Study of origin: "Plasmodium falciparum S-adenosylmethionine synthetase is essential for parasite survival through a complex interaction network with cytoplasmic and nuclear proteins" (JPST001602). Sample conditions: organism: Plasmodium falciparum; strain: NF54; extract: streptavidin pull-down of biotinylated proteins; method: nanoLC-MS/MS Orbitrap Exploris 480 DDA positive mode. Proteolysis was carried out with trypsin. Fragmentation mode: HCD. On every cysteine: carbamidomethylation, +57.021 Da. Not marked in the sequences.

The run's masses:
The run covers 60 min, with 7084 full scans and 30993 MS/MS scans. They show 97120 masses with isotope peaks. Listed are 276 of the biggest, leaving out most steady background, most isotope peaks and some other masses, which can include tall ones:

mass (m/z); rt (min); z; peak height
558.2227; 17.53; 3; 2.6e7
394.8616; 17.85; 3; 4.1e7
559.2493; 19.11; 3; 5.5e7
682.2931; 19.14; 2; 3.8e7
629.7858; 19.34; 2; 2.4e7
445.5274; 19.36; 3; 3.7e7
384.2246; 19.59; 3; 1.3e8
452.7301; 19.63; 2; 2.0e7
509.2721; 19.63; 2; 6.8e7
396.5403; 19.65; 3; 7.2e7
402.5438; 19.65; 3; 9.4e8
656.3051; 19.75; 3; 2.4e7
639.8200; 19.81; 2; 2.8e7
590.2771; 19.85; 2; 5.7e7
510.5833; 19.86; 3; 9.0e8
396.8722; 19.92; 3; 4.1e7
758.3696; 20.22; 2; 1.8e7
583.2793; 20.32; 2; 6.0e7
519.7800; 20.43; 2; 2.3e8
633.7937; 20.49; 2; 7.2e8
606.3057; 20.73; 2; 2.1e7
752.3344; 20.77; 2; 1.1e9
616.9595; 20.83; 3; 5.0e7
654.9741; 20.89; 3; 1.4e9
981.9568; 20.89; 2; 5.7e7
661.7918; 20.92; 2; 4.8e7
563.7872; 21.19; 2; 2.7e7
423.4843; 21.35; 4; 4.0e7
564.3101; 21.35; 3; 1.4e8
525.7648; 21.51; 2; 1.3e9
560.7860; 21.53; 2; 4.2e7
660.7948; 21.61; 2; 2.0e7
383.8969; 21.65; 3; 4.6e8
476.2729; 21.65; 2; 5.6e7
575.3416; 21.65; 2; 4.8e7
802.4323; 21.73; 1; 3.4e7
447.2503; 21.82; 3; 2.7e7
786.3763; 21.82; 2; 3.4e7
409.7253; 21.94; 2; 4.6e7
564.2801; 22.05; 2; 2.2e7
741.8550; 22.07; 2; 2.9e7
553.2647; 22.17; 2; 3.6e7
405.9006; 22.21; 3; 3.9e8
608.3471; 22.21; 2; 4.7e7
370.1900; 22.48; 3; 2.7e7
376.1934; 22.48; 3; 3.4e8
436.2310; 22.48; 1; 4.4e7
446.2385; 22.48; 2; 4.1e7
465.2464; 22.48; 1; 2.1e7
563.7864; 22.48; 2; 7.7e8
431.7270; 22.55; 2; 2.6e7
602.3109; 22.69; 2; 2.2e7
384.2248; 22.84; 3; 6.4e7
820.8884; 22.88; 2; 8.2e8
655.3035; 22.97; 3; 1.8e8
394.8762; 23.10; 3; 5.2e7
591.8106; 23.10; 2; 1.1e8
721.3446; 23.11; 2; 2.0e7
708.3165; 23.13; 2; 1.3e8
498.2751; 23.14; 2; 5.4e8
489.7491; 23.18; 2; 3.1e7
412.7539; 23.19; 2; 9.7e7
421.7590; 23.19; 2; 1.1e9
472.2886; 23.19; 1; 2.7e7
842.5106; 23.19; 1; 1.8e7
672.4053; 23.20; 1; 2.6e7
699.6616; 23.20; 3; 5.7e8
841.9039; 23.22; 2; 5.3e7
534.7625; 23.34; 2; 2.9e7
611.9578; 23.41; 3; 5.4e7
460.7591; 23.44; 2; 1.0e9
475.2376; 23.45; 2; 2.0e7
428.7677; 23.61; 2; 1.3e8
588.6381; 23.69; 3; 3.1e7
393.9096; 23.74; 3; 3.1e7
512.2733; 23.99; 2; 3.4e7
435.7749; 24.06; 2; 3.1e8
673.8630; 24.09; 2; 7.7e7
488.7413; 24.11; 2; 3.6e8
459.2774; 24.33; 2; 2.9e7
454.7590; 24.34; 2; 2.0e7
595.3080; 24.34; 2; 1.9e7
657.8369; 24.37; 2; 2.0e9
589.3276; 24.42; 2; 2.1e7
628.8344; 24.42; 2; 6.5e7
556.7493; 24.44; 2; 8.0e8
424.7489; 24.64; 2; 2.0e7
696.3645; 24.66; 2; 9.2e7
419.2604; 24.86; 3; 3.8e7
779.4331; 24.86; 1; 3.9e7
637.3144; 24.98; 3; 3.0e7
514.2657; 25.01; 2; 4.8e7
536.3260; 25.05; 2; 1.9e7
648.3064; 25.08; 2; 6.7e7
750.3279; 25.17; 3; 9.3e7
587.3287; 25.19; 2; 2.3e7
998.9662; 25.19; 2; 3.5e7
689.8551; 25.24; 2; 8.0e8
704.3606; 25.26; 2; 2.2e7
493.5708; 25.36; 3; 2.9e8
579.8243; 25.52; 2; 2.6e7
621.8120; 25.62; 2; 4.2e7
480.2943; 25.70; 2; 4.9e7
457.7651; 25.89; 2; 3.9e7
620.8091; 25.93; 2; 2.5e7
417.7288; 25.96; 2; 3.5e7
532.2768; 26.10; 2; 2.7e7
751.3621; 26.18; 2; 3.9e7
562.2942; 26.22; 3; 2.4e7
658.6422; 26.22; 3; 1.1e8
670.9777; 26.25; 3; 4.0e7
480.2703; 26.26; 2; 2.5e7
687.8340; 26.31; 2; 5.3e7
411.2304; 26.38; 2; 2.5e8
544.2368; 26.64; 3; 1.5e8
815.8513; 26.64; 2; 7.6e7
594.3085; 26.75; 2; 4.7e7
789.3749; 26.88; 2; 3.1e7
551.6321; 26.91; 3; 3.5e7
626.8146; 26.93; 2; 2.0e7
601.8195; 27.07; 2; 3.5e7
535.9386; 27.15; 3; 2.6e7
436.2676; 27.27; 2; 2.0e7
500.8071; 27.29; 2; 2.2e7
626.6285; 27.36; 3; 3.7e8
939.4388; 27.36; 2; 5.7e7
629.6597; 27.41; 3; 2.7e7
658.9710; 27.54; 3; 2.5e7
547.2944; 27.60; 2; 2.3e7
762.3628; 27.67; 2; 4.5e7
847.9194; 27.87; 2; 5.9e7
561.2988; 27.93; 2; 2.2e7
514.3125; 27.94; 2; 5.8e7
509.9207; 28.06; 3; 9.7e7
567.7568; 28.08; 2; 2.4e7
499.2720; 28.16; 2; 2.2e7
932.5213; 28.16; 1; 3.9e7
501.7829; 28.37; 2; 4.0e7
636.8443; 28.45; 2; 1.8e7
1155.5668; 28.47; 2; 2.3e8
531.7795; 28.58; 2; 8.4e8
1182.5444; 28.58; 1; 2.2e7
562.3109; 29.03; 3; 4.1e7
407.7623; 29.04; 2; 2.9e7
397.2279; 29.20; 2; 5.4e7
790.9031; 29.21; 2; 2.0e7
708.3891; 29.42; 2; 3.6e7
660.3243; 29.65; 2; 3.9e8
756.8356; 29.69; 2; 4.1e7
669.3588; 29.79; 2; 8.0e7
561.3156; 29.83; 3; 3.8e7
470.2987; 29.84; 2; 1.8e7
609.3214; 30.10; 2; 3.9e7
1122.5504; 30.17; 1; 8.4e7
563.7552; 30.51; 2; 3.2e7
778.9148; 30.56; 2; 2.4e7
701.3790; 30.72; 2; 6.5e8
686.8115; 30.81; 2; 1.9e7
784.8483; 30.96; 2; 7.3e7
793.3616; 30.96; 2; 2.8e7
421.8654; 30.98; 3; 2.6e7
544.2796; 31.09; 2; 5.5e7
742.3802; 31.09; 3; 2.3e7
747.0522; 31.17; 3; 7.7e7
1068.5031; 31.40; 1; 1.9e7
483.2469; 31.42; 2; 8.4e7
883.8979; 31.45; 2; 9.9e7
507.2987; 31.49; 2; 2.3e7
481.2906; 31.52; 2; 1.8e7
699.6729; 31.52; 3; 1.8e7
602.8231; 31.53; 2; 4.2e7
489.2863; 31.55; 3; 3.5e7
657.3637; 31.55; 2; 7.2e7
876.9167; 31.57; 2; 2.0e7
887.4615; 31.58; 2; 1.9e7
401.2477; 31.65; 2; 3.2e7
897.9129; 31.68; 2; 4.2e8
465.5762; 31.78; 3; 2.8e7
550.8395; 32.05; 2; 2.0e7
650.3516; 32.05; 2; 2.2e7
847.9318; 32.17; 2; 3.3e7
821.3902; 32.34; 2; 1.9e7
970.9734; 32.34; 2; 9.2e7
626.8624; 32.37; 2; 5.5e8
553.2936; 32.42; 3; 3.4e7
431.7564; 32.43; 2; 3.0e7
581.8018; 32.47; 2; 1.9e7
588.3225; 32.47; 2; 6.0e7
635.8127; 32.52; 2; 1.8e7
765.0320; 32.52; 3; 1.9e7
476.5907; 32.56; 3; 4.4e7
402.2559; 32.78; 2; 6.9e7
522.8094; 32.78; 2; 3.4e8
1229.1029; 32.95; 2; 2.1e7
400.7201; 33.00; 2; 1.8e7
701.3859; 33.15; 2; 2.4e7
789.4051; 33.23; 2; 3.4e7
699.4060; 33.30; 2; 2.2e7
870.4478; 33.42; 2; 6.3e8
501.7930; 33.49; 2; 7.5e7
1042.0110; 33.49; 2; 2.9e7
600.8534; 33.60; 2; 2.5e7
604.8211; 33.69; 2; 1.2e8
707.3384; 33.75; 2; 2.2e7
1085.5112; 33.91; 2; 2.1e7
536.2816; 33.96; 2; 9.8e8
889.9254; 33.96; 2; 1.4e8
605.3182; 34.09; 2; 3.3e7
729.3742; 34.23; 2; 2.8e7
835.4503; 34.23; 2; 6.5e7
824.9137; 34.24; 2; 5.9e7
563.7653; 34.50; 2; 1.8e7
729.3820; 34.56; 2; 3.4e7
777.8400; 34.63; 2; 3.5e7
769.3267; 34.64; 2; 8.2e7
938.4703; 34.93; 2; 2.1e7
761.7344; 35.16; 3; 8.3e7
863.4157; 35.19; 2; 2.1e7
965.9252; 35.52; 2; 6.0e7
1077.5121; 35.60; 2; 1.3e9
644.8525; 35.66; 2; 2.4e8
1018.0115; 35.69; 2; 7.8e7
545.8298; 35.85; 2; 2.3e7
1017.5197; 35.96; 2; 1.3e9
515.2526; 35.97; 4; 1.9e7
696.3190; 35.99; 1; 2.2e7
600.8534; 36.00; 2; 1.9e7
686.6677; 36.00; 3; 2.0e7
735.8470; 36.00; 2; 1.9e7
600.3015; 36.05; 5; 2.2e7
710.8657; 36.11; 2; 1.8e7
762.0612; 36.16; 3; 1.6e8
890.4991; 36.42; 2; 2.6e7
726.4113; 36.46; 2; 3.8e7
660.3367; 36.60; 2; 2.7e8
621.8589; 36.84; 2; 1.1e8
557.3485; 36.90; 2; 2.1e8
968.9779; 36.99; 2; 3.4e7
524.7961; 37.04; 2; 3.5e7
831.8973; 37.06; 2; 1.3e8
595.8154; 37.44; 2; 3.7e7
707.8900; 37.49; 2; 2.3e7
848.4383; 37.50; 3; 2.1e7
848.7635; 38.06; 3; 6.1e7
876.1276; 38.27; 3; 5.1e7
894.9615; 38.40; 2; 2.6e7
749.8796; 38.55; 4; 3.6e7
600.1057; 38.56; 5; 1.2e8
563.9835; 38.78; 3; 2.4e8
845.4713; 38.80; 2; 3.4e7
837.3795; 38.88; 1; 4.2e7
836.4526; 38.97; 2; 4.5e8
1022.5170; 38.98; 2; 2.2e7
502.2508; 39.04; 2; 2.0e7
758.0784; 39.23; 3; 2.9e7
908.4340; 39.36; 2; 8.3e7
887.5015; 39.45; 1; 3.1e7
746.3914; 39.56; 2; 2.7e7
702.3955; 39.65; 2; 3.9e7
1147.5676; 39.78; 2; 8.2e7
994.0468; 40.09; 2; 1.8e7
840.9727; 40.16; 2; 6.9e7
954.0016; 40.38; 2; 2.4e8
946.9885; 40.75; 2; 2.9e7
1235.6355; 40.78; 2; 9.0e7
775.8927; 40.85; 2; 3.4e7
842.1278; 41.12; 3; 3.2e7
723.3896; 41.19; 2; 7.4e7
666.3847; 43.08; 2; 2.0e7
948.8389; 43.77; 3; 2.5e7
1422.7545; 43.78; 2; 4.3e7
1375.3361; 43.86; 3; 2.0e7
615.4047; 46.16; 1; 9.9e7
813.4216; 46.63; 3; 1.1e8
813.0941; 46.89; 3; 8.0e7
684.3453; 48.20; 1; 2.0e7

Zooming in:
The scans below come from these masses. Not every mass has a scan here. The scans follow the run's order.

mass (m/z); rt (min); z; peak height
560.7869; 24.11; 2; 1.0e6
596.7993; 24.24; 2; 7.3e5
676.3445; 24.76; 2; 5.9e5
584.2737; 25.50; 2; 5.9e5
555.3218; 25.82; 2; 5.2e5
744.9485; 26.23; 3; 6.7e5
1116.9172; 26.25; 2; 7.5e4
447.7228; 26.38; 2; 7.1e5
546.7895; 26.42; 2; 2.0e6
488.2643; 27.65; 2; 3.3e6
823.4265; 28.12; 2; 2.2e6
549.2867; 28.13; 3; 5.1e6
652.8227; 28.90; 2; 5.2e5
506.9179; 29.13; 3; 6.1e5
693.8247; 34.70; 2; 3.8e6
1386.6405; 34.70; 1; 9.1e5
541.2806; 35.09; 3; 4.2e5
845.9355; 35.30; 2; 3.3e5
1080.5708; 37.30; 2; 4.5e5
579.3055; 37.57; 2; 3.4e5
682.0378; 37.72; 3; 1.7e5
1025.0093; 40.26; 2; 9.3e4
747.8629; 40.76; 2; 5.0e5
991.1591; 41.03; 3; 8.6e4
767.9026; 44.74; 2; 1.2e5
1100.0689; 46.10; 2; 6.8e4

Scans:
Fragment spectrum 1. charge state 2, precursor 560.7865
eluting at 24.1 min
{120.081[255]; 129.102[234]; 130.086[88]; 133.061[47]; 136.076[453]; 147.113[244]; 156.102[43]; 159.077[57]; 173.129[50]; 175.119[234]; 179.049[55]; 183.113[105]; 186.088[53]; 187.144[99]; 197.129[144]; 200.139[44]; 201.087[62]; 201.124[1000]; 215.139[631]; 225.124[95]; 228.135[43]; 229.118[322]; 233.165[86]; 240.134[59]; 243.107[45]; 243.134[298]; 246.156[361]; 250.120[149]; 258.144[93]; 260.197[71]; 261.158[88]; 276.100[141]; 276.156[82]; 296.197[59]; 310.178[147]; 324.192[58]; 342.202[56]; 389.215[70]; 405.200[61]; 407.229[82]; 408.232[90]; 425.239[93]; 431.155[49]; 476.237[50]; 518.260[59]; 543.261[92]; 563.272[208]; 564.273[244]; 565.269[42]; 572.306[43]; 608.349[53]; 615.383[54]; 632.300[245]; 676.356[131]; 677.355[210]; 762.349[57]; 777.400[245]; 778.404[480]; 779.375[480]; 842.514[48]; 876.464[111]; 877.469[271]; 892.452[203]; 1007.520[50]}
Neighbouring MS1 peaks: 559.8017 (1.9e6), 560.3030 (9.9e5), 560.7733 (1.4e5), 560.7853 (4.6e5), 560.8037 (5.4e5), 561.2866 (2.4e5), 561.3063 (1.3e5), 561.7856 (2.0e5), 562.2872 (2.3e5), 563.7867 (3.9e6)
Peak labels: 147.11: y1+ +K, 389.22: y3+ +NQ, 518.26: y4+ +E, 632.30: y5+ +N, 779.38: y6+ +F, 892.45: y7+ +I, 229.12: b2+ +DI, 342.20: b3+ +I, 129.10: y1-H2O+, 130.09: y1-NH3+, 258.14: y2-NH3+, 762.35: y6-NH3+, 324.19: b3-H2O+, 201.12: a2+, 120.08: Imm-F
Top candidate: DIIFNENQK
Confidence: 0.99
Probably co-isolated: ELVTLSAEEK, charge 2, m/z 559.80; its peaks: 243.13: b2+, 276.16: y2+, 405.20: y3+, 476.24: y4+, 563.27: y5+, 676.36: y6+, 777.40: y7+, 876.46: y8+

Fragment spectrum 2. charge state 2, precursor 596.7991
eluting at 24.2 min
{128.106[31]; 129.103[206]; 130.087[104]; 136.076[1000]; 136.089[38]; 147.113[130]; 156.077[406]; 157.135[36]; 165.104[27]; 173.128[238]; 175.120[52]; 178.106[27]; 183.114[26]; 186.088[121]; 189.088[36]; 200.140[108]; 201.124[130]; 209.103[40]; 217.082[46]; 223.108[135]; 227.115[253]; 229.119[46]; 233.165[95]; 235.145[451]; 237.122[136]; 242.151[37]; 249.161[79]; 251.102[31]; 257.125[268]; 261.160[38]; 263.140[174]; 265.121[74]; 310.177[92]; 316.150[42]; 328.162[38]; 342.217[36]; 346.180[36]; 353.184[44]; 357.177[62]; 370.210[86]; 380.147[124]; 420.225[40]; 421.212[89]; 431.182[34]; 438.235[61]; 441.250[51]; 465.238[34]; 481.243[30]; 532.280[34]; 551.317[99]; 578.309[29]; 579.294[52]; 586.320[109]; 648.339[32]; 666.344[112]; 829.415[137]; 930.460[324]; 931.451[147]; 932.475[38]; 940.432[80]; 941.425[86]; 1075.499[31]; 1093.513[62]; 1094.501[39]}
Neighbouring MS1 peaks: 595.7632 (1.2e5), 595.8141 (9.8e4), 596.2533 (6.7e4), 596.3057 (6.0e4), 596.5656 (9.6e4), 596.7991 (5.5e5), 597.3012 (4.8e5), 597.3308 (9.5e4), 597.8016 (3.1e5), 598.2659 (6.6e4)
Peak labels: 147.11: y1+ +K, 310.18: y2+ +Y, 438.24: y3+ +Q, 551.32: y4+ +I, 666.34: y5+ +D, 829.42: y6+ +Y, 930.46: y7+ +T, 1093.51: y8+ +Y, 263.14: b2+ +VY, 129.10: y1-H2O+, 130.09: y1-NH3+, 420.23: y3-H2O+, 421.21: y3-NH3+, 648.34: y5-H2O+, 346.18: b3-H2O+, 235.15: a2+, 201.12: int DI-CO, 229.12: int DI, 237.12: int YT-CO, 242.15: int IQ, 265.12: int YT, 357.18: int DIQ, 380.15: int TYD, 136.08: Imm-Y
Top candidate: VYTYDIQYK
Confidence: 0.99

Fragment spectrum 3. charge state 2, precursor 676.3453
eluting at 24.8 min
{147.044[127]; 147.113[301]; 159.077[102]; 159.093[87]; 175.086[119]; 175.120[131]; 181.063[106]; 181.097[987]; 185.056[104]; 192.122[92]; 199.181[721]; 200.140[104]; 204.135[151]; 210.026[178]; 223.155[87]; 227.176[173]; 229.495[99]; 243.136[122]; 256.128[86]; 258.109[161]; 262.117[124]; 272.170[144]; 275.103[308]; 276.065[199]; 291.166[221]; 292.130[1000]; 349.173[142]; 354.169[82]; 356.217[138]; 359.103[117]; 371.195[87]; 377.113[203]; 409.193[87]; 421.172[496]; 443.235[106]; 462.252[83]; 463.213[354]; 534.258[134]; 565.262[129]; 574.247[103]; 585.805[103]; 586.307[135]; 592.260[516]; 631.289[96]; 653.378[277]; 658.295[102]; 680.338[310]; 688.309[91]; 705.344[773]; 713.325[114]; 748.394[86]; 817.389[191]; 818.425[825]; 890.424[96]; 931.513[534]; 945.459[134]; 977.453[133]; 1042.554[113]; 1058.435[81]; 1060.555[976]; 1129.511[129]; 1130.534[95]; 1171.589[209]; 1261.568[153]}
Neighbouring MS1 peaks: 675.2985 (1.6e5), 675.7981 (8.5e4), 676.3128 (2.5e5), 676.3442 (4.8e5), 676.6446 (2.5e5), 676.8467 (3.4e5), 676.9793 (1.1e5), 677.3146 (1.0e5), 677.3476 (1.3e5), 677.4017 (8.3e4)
Peak labels: 147.11: y1+ +K, 349.17: y3+ +SD, 463.21: y4+ +N, 592.26: y5+ +E, 705.34: y6+ +I, 818.43: y7+ +I, 931.51: y8+ +L, 1060.56: y9+ +E, 292.13: b2+ +YQ, 421.17: b3+ +E, 534.26: b4+ +L, 574.25: y5-H2O+, 1042.55: y9-H2O+, 1171.59: y10-NH3+, 585.81: y10-H2O++, 275.10: b2-NH3+, 199.18: int LI-CO, 227.18: int LI, 243.14: int EL, 258.11: int QE, 356.22: int ELI, 371.20: int QEL, 586.31: y10-H2O++ M+1
Top candidate: YQELIIENSDK
Confidence: 0.99

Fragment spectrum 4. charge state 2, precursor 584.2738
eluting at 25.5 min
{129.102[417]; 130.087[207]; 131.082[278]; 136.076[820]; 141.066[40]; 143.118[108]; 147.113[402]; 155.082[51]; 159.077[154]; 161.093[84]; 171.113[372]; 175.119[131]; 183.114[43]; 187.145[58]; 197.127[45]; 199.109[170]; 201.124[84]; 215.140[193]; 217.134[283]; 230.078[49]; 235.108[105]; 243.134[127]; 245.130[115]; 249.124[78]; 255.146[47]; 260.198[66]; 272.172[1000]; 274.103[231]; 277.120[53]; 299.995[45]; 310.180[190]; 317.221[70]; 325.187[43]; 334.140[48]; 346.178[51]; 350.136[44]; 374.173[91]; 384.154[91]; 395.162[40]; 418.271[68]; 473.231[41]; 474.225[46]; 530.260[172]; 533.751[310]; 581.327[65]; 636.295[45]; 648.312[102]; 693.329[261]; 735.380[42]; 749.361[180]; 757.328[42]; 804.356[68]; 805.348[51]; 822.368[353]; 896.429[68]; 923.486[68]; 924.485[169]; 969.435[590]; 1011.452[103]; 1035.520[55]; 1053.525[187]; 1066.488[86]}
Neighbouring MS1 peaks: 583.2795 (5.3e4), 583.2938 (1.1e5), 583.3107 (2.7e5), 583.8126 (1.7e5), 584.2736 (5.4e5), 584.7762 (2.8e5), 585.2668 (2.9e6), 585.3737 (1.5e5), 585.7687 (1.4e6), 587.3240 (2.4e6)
Peak labels: 147.11: y1+ +K, 310.18: y2+ +Y, 473.23: y3+ +Y, 530.26: y4+ +G, 693.33: y5+ +Y, 822.37: y6+ +E, 969.44: y7+ +F, 1066.49: y8+ +P, 533.75: y8++, 199.11: b2+ +TP, 346.18: b3+ +F, 129.10: y1-H2O+, 130.09: y1-NH3+, 804.36: y6-H2O+, 805.35: y6-NH3+, 171.11: a2+, 217.13: int PF-CO, 245.13: int PF, 249.12: int FE-CO, 277.12: int FE, 350.14: int EYG, 374.17: int PFE, 384.15: int YGY, 136.08: Imm-Y
Top candidate: TPFEYGYYK
Confidence: 0.99
Probably co-isolated: SADFTNFDPR, charge 2, m/z 585.27; its peaks: 159.08: b2+, 175.12: y1+, 272.17: y2+, 274.10: b3+, 648.31: y5+, 749.36: y6+, 896.43: y7+, 1011.45: y8+

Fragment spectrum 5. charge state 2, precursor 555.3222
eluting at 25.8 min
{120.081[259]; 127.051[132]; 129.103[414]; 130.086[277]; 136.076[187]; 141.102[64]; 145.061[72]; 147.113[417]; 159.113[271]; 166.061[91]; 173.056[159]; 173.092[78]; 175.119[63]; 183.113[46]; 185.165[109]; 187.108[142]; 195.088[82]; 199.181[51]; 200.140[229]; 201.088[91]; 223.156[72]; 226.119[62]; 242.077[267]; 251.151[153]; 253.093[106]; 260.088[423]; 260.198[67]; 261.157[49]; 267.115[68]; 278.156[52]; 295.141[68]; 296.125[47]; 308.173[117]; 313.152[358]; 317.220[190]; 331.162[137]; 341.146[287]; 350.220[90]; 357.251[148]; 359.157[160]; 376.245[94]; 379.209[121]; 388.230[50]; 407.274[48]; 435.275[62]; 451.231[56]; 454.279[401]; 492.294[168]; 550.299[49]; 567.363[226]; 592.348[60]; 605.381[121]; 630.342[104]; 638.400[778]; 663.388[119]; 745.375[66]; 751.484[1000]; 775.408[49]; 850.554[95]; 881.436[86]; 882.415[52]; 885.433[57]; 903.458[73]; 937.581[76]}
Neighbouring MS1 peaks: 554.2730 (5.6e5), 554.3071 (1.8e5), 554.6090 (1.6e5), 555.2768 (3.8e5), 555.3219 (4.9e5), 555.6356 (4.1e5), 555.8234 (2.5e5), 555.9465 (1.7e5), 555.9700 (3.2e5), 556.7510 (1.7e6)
Peak labels: no assignments
Top candidate: no peptide assigned
Some peaks fit a peptide that may have been co-isolated: LVHIEAVGTDSGEPLK, charge 3, m/z 555.64; its peaks: 147.11: y1+, 260.20: y2+, 350.22: b3+, 357.25: y3+, 592.35: b5+, 630.34: y6+, 745.38: y7+

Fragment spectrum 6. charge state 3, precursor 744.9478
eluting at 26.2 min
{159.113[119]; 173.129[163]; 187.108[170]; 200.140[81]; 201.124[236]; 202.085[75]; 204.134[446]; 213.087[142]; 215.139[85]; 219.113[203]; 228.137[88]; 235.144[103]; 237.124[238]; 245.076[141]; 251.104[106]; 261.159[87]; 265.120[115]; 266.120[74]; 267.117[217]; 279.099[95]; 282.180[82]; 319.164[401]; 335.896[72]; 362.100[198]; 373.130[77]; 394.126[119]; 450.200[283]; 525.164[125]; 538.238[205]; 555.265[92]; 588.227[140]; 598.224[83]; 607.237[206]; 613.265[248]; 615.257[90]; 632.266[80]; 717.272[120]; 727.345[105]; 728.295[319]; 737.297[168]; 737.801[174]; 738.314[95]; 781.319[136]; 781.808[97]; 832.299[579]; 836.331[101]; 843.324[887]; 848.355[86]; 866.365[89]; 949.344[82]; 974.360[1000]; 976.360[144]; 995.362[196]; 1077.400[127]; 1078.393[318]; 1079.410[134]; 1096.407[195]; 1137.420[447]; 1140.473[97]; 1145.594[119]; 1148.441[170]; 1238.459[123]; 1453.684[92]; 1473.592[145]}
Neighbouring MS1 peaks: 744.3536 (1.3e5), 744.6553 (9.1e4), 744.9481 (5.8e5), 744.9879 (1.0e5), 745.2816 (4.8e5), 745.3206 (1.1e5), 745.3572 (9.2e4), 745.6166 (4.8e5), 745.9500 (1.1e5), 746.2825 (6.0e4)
Peak labels: 204.13: y2+ +GK, 319.16: y3+ +D, 450.20: y4+ +M, 613.27: y5+ +Y, 728.30: y6+ +D, 843.32: y7+ +D, 974.36: y8+ +M, 1137.42: y9+ +Y, 1238.46: y10+ +T, 588.23: b5+, 717.27: b6+ +E, 832.30: b7+ +D, 995.36: b8+ +Y, 1096.41: b9+ +T, 187.11: y2-NH3+, 1078.39: b9-H2O+, 237.12: int YT-CO, 245.08: int DE, 251.10: int DY-CO, 265.12: int YT, 279.10: int DY, 362.10: int MDD, 394.13: int DDY, 525.16: int YMDD
Top candidate: DDKNDEDYTYMDDYMDGK
Confidence: 0.99

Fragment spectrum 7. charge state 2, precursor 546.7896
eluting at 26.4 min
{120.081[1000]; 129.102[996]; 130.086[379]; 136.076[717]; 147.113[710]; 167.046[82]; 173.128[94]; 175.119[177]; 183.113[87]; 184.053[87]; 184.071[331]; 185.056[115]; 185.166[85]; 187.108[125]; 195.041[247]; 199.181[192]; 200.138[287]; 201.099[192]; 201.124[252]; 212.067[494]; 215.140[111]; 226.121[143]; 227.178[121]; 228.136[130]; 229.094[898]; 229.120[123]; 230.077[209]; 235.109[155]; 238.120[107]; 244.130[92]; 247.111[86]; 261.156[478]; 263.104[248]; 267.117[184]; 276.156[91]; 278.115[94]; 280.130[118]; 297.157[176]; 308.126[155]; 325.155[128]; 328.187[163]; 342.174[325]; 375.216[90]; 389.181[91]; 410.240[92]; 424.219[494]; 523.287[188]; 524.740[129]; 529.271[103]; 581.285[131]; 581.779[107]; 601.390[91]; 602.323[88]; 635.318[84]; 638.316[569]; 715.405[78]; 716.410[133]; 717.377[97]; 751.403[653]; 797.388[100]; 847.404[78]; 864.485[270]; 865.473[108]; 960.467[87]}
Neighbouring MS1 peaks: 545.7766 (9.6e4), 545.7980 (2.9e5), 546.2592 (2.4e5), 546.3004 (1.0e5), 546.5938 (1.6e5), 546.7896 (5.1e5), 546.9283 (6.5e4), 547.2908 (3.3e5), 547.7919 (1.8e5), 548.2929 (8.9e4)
Peak labels: 147.11: y1+ +K, 261.16: y2+ +N, 424.22: y3+ +Y, 523.29: y4+ +V, 638.32: y5+ +D, 751.40: y6+ +L, 864.49: y7+ +L, 229.09: b2+ +NN, 342.17: b3+ +L, 129.10: y1-H2O+, 130.09: y1-NH3+, 244.13: y2-NH3+, 212.07: b2-NH3+, 325.16: b3-NH3+, 201.10: a2+, 199.18: int LL-CO, 200.14: int NL-CO, 201.12: int LD-CO, 227.18: int LL, 228.14: int NL, 229.12: int LD, 278.12: int YN, 328.19: int LDV, 136.08: Imm-Y
Top candidate: NNLLDVYNK
Confidence: 0.99

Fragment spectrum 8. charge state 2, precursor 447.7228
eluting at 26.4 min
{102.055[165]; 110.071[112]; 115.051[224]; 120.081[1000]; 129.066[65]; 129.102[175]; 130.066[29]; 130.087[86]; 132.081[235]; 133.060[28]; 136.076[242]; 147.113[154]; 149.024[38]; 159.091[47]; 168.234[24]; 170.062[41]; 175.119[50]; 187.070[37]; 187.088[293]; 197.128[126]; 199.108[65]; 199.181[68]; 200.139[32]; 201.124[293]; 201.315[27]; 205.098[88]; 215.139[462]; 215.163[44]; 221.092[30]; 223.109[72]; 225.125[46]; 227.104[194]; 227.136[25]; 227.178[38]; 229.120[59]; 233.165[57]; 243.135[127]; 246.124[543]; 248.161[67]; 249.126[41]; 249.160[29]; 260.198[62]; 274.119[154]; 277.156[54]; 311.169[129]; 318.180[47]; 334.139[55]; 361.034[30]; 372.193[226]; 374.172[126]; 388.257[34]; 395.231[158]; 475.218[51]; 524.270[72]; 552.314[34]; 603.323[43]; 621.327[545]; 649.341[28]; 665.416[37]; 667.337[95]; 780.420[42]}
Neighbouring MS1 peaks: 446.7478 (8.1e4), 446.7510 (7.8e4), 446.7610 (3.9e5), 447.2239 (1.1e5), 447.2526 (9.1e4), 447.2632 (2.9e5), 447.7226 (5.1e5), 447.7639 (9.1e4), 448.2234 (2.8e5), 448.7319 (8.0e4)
Peak labels: 147.11: y1+ +K, 248.16: y2+ +T, 395.23: y3+ +F, 524.27: y4+ +E, 621.33: y5+ +P, 311.17: y5++, 274.12: b2+ +SW, 129.10: y1-H2O+, 130.09: y1-NH3+, 246.12: a2+, 374.17: int PEF, 475.22: int PEFT, 102.06: Imm-E, 120.08: Imm-F, 159.09: Imm-W
Top candidate: SWPEFTK
Confidence: 0.98

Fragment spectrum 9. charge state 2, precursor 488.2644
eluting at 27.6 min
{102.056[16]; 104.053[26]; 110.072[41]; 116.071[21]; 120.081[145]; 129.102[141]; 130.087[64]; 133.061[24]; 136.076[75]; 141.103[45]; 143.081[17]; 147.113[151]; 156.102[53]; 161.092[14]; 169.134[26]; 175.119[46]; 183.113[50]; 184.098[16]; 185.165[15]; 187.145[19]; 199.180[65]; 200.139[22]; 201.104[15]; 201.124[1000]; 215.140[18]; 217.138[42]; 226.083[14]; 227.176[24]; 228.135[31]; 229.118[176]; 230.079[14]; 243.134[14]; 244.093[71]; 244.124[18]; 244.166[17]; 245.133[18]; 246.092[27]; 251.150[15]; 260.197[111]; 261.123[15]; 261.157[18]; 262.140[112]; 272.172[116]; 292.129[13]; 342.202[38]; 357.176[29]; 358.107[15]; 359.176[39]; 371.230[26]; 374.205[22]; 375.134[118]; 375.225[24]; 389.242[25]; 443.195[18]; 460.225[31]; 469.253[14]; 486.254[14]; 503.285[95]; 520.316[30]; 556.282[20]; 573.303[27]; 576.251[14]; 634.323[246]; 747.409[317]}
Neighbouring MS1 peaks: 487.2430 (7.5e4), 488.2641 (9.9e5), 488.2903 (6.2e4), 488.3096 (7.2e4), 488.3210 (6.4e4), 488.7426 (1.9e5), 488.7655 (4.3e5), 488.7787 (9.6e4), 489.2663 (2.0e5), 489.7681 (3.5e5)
Peak labels: 147.11: y1+ +K, 260.20: y2+ +I, 389.24: y3+ +E, 503.29: y4+ +N, 634.32: y5+ +M, 747.41: y6+ +I, 374.21: y6++, 229.12: b2+ +DI, 342.20: b3+ +I, 129.10: y1-H2O+, 130.09: y1-NH3+, 371.23: y3-H2O+, 486.25: y4-NH3+, 201.12: a2+, 199.18: int II-CO, 215.14: int EI-CO, 217.14: int IM-CO, 226.08: int NE-H2O, 227.18: int II, 243.13: int EI, 244.09: int NE, 245.13: int IM, 246.09: int MN, 357.18: int NEI, 359.18: int IMN, 375.13: int MNE, 102.06: Imm-E, 104.05: Imm-M
Top candidate: DIIMNEIK
Confidence: 0.99

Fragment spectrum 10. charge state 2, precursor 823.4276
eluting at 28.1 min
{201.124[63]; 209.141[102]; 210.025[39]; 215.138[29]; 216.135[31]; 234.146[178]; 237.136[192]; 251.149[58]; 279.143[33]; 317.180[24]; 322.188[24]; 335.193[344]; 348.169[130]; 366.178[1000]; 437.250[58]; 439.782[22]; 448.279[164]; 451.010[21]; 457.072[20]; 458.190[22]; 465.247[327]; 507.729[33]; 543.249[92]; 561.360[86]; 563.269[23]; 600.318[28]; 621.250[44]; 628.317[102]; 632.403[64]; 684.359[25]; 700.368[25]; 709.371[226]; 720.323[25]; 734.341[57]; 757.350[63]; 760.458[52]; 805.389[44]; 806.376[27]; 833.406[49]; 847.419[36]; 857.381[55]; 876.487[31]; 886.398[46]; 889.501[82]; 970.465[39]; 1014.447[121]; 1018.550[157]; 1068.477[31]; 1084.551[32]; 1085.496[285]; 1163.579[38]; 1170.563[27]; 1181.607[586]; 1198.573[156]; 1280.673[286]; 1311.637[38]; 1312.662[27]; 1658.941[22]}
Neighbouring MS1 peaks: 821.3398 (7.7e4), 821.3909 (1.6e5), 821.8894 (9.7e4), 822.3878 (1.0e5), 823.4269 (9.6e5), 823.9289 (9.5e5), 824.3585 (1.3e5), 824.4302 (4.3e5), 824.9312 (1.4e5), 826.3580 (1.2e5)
Peak labels: 234.15: y2+ +SK, 335.19: y3+ +T, 448.28: y4+ +I, 561.36: y5+ +L, 632.40: y6+ +A, 760.46: y7+ +Q, 889.50: y8+ +E, 1018.55: y9+ +E, 1181.61: y10+ +Y, 1280.67: y11+ +V, 709.37: y12++ +H, 366.18: b3+ +DLH, 465.25: b4+ +V, 628.32: b5+ +Y, 757.35: b6+ +E, 886.40: b7+ +E, 1014.45: b8+ +Q, 507.73: b8++, 1085.50: b9+ +A, 543.25: b9++, 1198.57: b10+ +L, 216.14: y2-H2O+, 317.18: y3-H2O+, 1163.58: y10-H2O+, 700.37: y12-H2O++, 348.17: b3-H2O+, 1068.48: b9-NH3+, 201.12: a2+, 437.25: a4+, 600.32: a5+, 209.14: int HV-CO, 215.14: int IT, 237.14: int HV, 251.15: int LH, 458.19: int EEQA
Top candidate: DLHVYEEQALITSK
Confidence: 0.99

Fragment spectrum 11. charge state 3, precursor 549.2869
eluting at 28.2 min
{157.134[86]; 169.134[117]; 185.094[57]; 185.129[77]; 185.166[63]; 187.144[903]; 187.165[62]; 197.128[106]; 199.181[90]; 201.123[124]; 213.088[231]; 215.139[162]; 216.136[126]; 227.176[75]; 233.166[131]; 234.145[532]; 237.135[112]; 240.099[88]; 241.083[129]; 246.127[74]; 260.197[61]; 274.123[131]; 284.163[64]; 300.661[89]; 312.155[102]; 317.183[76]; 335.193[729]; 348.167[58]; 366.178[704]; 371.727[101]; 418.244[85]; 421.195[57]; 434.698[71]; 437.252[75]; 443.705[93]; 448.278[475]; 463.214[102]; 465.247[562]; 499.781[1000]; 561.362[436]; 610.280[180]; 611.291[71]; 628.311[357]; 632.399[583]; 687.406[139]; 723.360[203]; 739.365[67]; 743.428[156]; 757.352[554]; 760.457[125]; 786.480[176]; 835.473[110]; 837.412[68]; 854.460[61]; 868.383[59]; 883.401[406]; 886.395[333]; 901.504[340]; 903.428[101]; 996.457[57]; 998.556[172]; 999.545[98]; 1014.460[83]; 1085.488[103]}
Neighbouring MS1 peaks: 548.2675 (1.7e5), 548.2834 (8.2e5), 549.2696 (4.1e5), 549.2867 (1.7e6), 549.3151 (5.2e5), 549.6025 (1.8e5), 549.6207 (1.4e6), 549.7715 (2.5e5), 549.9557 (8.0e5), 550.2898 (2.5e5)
The same neutral mass as scan 10, at another charge and at about the same time. The peaks in common include that scan's b8+, b9+, y2+, y3+, y4+, y5+, y6+ and y7+.
Peak labels: 234.15: y2+ +SK, 335.19: y3+ +T, 448.28: y4+ +I, 561.36: y5+ +L, 632.40: y6+ +A, 760.46: y7+ +Q, 366.18: b3+ +DLH, 465.25: b4+ +V, 628.31: b5+ +Y, 757.35: b6+ +E, 886.40: b7+ +E, 443.71: b7++, 1014.46: b8+ +Q, 1085.49: b9+ +A, 216.14: y2-H2O+, 317.18: y3-H2O+, 743.43: y7-NH3+, 371.73: y7-H2O++, 348.17: b3-H2O+, 868.38: b7-H2O+, 434.70: b7-H2O++, 201.12: a2+, 437.25: a4+, 157.13: int AL-CO, 185.13: int AL, 187.14: int IT-CO, 199.18: int LI-CO, 215.14: int IT, 227.18: int LI, 237.14: int HV
Top candidate: DLHVYEEQALITSK
Confidence: 0.99
Probably co-isolated: VPDVNIEAIK, charge 2, m/z 549.32; its peaks: 197.13: b2+, 260.20: y2+, 312.16: b3+, 687.41: y6+, 901.50: y8+, 998.56: y9+

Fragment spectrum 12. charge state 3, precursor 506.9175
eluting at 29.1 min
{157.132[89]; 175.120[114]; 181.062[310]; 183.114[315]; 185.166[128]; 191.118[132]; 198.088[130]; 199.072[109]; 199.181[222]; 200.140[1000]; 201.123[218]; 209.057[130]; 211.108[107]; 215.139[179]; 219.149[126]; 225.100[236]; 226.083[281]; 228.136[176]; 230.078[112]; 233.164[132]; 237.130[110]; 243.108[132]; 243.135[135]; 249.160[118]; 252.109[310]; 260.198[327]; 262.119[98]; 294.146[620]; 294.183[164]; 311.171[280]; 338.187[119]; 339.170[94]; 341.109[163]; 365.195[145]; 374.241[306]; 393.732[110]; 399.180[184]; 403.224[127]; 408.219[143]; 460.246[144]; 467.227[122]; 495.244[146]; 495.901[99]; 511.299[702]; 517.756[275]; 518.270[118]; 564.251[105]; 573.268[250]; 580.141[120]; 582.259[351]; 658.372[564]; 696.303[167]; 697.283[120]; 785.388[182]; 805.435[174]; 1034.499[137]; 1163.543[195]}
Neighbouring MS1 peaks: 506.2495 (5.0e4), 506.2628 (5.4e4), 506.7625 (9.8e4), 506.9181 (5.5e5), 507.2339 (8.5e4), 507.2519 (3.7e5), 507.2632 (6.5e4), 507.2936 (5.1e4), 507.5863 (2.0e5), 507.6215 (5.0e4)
Peak labels: 260.20: y2+ +IK, 374.24: y3+ +N, 511.30: y4+ +H, 658.37: y5+ +F, 805.44: y6+ +F, 403.22: y6++, 460.25: y7++ +N, 1034.50: y8+ +D, 517.76: y8++, 1163.54: y9+ +E, 243.11: b2+ +QN, 573.27: y9-H2O++, 225.10: b2-H2O+, 226.08: b2-NH3+, 338.19: b3-H2O+, 339.17: b3-NH3+, 467.23: b4-H2O+, 582.26: b5-H2O+, 696.30: b6-H2O+, 697.28: b6-NH3+, 564.25: b9-H2O++, 200.14: int NI-CO, 215.14: int IE-CO, 228.14: int NI, 230.08: int DN, 243.14: int IE, 252.11: int HN, 262.12: int NF, 365.20: int HNI, 399.18: int FHN
Top candidate: QNIEDNFFHNIK
Confidence: 0.99

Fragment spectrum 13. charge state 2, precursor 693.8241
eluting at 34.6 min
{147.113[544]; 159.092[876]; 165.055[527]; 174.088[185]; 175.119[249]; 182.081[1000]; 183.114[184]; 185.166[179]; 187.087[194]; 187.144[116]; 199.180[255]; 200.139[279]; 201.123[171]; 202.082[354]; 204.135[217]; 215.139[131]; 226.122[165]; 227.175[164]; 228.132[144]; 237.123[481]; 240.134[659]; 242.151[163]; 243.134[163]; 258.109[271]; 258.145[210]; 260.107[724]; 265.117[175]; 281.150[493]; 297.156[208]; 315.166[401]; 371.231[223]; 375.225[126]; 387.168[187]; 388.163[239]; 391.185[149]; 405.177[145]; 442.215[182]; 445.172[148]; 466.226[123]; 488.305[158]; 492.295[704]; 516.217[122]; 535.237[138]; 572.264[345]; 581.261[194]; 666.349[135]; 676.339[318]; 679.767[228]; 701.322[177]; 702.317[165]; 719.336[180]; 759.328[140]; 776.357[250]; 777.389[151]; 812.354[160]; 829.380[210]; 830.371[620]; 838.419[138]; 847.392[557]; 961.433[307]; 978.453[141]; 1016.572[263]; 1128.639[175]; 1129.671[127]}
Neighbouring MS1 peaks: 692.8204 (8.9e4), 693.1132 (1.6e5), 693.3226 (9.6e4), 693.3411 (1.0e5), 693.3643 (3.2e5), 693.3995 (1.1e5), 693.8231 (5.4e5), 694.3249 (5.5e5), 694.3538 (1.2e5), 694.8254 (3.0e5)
Peak labels: 182.08: y1+ +Y, 281.15: y2+ +V, 202.08: b2+ +NS, 315.17: b3+ +L, 572.26: b5+ +QE, 719.34: b6+ +F, 776.36: b7+ +G, 847.39: b8+ +A, 297.16: b3-H2O+, 701.32: b6-H2O+, 702.32: b6-NH3+, 759.33: b7-NH3+, 829.38: b8-H2O+, 830.37: b8-NH3+, 174.09: a2+, 260.11: int GAM, 387.17: int QEF-H2O, 388.16: int GAMQ, 405.18: int QEF
Top candidate: NSLQEFGAMQVY
Confidence: 0.99

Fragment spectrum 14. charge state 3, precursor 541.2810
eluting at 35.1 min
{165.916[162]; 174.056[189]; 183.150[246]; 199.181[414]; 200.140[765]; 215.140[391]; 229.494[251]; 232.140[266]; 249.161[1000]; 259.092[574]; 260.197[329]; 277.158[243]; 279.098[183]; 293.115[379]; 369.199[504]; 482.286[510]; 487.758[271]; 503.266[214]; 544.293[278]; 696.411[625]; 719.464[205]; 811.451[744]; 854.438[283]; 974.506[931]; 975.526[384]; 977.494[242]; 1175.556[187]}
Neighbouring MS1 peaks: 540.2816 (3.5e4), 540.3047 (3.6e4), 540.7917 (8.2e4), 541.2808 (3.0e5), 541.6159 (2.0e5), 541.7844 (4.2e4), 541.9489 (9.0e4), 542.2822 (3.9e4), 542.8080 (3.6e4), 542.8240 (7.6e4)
Peak labels: 232.14: y2+ +GR, 369.20: y3+ +H, 482.29: y4+ +L, 696.41: y6+ +TL, 811.45: y7+ +D, 974.51: y8+ +Y, 487.76: y8++, 544.29: y9++ +I, 277.16: b2+ +LY, 249.16: a2+, 215.14: int TL, 259.09: int EE, 279.10: int YD, 293.12: int YE
Top candidate: LYEEIYDTLLHGR
Confidence: 0.99

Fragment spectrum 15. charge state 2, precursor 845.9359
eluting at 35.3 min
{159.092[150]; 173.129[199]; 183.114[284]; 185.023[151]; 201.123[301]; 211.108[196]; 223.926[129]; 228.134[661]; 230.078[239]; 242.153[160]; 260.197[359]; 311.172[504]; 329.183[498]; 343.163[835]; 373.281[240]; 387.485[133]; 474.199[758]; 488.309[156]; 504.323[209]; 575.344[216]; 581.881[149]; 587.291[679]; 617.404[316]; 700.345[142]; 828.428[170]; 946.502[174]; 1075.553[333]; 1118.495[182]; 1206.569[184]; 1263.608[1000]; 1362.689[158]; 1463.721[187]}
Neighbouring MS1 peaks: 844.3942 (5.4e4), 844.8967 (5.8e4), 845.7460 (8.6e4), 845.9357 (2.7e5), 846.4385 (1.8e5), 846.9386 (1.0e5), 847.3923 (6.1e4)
Peak labels: 260.20: y2+ +IK, 488.31: y4+ +LD, 575.34: y5+ +S, 946.50: y8+ +EEL, 1075.55: y9+ +E, 1206.57: y10+ +M, 1263.61: y11+ +G, 1362.69: y12+ +V, 1463.72: y13+ +T, 228.13: b2+ +LN, 329.18: b3+ +T, 211.11: b2-NH3+, 311.17: b3-H2O+, 173.13: int TV-CO, 183.11: int TV-H2O, 201.12: int TV
Top candidate: LNTVGMEEELSLDIK
Confidence: 0.99

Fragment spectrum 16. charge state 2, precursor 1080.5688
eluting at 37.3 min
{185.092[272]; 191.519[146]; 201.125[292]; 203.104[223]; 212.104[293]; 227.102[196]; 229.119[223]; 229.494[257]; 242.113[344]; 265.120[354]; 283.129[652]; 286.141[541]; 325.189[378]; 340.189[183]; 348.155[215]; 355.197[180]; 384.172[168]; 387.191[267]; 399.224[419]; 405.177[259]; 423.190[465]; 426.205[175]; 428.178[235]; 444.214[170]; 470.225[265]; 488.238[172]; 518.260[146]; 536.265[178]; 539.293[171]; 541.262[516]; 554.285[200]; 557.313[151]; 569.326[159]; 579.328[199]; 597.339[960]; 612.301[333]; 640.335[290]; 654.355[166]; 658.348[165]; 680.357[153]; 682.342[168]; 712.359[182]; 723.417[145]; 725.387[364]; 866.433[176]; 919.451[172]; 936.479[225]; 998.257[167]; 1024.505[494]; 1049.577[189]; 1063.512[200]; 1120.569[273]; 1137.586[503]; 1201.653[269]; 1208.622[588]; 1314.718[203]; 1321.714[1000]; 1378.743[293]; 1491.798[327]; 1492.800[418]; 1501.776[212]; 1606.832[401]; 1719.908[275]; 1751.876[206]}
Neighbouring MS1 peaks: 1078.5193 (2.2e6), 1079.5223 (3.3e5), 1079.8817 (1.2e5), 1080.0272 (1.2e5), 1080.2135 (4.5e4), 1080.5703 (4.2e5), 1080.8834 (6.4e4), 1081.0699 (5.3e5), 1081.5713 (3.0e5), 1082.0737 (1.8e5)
Peak labels: 283.13: y2+ +TY, 384.17: y3+ +T, 554.29: y5+ +LG, 597.34: b6+, 1024.51: b10+, 1137.59: b11+ +I, 1208.62: b12+ +A, 1321.71: b13+ +I, 1378.74: b14+ +G, 1491.80: b15+ +I, 1606.83: b16+ +D, 1719.91: b17+ +L, 265.12: y2-H2O+, 423.19: y4-H2O+, 536.27: y5-H2O+, 579.33: b6-H2O+, 1120.57: b11-NH3+, 286.14: int GID, 325.19: int PNL, 399.22: int IGID, 428.18: int PESN, 541.26: int PESNI, 612.30: int PESNIA, 1492.80: b15+ M+1
Top candidate: GSKPNLPESNIAIGIDLGTTY
Confidence: 0.99

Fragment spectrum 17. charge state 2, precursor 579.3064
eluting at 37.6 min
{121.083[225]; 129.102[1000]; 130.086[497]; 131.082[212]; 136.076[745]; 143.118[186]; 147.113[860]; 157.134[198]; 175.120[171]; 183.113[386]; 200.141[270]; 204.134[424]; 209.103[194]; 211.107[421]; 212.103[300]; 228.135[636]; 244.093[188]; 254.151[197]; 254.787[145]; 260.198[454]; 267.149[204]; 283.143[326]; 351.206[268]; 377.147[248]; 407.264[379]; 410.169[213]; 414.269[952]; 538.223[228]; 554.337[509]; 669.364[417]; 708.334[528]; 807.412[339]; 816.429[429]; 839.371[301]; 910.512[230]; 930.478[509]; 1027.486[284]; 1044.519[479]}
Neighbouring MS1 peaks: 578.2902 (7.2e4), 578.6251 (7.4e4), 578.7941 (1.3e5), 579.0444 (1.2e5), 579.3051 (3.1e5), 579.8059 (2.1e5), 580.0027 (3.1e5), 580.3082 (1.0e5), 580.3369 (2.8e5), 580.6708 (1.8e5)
Peak labels: 147.11: y1+ +K, 260.20: y2+ +L, 407.26: y3+ +F, 554.34: y4+ +F, 669.36: y5+ +D, 816.43: y6+ +F, 930.48: y7+ +N, 1044.52: y8+ +N, 228.14: b2+ +IN, 129.10: y1-H2O+, 130.09: y1-NH3+, 1027.49: y8-NH3+, 211.11: b2-NH3+, 200.14: a2+, 377.15: int NFD, 410.17: int FDF
Top candidate: INNFDFFLK
Confidence: 0.99

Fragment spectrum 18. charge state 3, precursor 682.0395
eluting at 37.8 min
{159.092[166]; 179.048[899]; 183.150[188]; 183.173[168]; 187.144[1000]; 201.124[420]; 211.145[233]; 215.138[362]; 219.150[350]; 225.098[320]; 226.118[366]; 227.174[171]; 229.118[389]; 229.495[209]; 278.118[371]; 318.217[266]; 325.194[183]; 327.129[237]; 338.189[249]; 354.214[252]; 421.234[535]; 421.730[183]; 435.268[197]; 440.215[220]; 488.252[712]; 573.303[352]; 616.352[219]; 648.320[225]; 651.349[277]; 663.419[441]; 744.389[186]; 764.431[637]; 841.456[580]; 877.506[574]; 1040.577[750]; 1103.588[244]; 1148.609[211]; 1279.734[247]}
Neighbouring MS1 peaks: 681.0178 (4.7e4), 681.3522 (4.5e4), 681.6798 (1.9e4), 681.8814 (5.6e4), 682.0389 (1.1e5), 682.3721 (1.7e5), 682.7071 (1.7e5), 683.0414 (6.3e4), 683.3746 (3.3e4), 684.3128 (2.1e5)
Peak labels: 179.05: y1+ +C, 278.12: y2+ +V, 488.25: y4+ +PL, 616.35: y5+ +K, 841.46: y7+ +PQ, 421.23: y7++, 229.12: b2+ +LD, 651.35: b6+, 764.43: b7+ +L, 877.51: b8+ +L, 1040.58: b9+ +Y, 201.12: a2+, 183.15: int PL-CO, 187.14: int TL-CO, 211.15: int PL, 215.14: int TL, 226.12: int PQ, 227.17: int LL, 354.21: int PQK, 440.22: int LYY, 663.42: int PQKPLV
Top candidate: LDTLAHLLYYPQKPLVC
Confidence: 0.99

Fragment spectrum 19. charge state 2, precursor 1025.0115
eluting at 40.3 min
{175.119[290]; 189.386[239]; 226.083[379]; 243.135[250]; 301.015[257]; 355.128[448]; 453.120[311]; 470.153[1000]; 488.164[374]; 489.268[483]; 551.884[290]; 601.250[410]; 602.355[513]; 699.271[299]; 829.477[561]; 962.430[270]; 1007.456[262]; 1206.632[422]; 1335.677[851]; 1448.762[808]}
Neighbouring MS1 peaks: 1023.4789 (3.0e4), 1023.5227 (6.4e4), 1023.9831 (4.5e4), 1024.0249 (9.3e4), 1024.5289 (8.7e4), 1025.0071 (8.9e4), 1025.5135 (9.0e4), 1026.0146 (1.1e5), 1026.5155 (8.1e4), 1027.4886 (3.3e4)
Peak labels: 489.27: y4+, 602.36: y5+ +I, 829.48: y7+ +NI, 1206.63: y10+ +YDV, 1335.68: y11+ +E, 1448.76: y12+ +I, 488.16: b4+, 601.25: b5+ +I, 226.08: b2-H2O+, 355.13: b3-H2O+, 470.15: b4-H2O+, 243.14: int IE
Top candidate: ENEDIIEYDVNIINDIK
Confidence: 0.90

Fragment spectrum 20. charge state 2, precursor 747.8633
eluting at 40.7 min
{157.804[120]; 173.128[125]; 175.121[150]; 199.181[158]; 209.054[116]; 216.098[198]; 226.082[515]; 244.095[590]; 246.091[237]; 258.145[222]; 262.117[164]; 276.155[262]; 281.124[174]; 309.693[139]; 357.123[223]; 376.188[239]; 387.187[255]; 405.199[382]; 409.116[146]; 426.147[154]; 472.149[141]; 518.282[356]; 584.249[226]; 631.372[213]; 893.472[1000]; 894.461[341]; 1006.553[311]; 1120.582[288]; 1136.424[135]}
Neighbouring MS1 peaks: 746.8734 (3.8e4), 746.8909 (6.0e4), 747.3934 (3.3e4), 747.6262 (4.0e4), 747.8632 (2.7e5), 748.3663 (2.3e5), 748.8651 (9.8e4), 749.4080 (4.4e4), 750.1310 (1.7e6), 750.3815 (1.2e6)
Peak labels: 276.16: y2+ +EK, 405.20: y3+ +E, 518.28: y4+ +I, 631.37: y5+ +I, 893.47: y7+ +FD, 1006.55: y8+ +I, 1120.58: y9+ +N, 244.10: b2+ +EN, 258.15: y2-H2O+, 387.19: y3-H2O+, 226.08: b2-H2O+, 357.12: b3-H2O+, 472.15: b4-NH3+, 584.25: b5-H2O+, 216.10: a2+, 246.09: int NM, 376.19: int IFD
Top candidate: ENMNIFDIIEEK
Confidence: 0.99

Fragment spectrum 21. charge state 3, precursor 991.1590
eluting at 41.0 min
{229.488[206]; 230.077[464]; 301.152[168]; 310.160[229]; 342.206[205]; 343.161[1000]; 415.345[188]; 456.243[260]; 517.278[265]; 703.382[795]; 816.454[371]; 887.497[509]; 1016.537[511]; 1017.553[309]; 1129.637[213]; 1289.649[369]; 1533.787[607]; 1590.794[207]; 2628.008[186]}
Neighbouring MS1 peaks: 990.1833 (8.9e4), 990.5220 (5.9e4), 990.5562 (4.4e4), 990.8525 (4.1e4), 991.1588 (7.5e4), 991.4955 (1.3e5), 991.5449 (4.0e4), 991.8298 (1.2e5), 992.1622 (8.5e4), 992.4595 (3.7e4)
Peak labels: 517.28: y4+, 703.38: y6+ +SV, 816.45: y7+ +L, 887.50: y8+ +A, 1016.54: y9+ +E, 1129.64: y10+ +L, 1289.65: y11+ +C, 1590.79: y14+ +DSV, 230.08: b2+ +ND, 343.16: b3+ +I, 456.24: b4+ +I, 301.15: int SVN, 342.21: int DII
Top candidate: NDIIVFDEAHNIDSVCLEALSVNIDR
Confidence: 0.90

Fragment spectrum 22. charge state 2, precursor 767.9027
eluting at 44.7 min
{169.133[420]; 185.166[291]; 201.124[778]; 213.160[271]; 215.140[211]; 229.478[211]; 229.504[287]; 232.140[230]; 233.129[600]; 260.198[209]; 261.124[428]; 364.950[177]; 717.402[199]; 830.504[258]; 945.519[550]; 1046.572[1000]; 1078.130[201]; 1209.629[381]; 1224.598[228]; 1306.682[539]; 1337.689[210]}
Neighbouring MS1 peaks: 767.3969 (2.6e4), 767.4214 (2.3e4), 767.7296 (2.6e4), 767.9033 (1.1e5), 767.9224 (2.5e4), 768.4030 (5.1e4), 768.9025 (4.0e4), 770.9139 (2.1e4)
Peak labels: 232.14: y2+ +GR, 717.40: y6+, 945.52: y8+ +DL, 1046.57: y9+ +T, 1209.63: y10+ +Y, 1306.68: y11+ +P, 201.12: a2+, 233.13: int PY-CO, 261.12: int PY
Top candidate: DIPYTDLLQMIGR
Confidence: 0.99

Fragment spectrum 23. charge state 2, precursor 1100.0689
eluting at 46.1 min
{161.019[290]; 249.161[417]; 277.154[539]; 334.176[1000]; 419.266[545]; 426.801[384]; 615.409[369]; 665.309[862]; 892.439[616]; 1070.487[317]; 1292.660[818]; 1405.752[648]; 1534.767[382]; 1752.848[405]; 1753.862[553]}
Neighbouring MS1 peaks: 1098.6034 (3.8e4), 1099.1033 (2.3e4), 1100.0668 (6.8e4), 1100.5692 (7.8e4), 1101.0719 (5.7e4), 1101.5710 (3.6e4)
Peak labels: 665.31: y6+, 892.44: y8+ +NI, 1292.66: y12+, 1405.75: y13+ +I, 1534.77: y14+ +E, 1752.85: y16+ +SM, 277.15: b2+ +LY, 334.18: b3+ +G, 249.16: a2+, 1753.86: y16+ M+1
Top candidate: LYGISMEISSILNITENSSK
Confidence: 0.90

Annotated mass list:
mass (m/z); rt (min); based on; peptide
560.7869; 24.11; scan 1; DIIFNENQK
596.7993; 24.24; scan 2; VYTYDIQYK
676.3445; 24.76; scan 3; YQELIIENSDK
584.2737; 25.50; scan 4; TPFEYGYYK
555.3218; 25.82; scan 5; unknown
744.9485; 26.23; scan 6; DDKNDEDYTYMDDYMDGK
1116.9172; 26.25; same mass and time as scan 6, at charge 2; DDKNDEDYTYMDDYMDGK
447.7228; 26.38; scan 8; SWPEFTK
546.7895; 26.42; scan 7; NNLLDVYNK
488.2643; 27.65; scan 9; DIIMNEIK
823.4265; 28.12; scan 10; DLHVYEEQALITSK
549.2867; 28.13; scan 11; DLHVYEEQALITSK
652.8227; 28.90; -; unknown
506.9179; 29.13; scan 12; QNIEDNFFHNIK
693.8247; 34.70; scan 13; NSLQEFGAMQVY
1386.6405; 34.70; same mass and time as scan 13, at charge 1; NSLQEFGAMQVY
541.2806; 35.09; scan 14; LYEEIYDTLLHGR
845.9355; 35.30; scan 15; LNTVGMEEELSLDIK
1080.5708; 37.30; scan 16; GSKPNLPESNIAIGIDLGTTY
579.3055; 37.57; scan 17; INNFDFFLK
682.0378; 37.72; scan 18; LDTLAHLLYYPQKPLVC
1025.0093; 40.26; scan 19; ENEDIIEYDVNIINDIK
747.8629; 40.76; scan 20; ENMNIFDIIEEK
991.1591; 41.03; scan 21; NDIIVFDEAHNIDSVCLEALSVNIDR
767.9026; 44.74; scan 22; DIPYTDLLQMIGR
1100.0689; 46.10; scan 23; LYGISMEISSILNITENSSK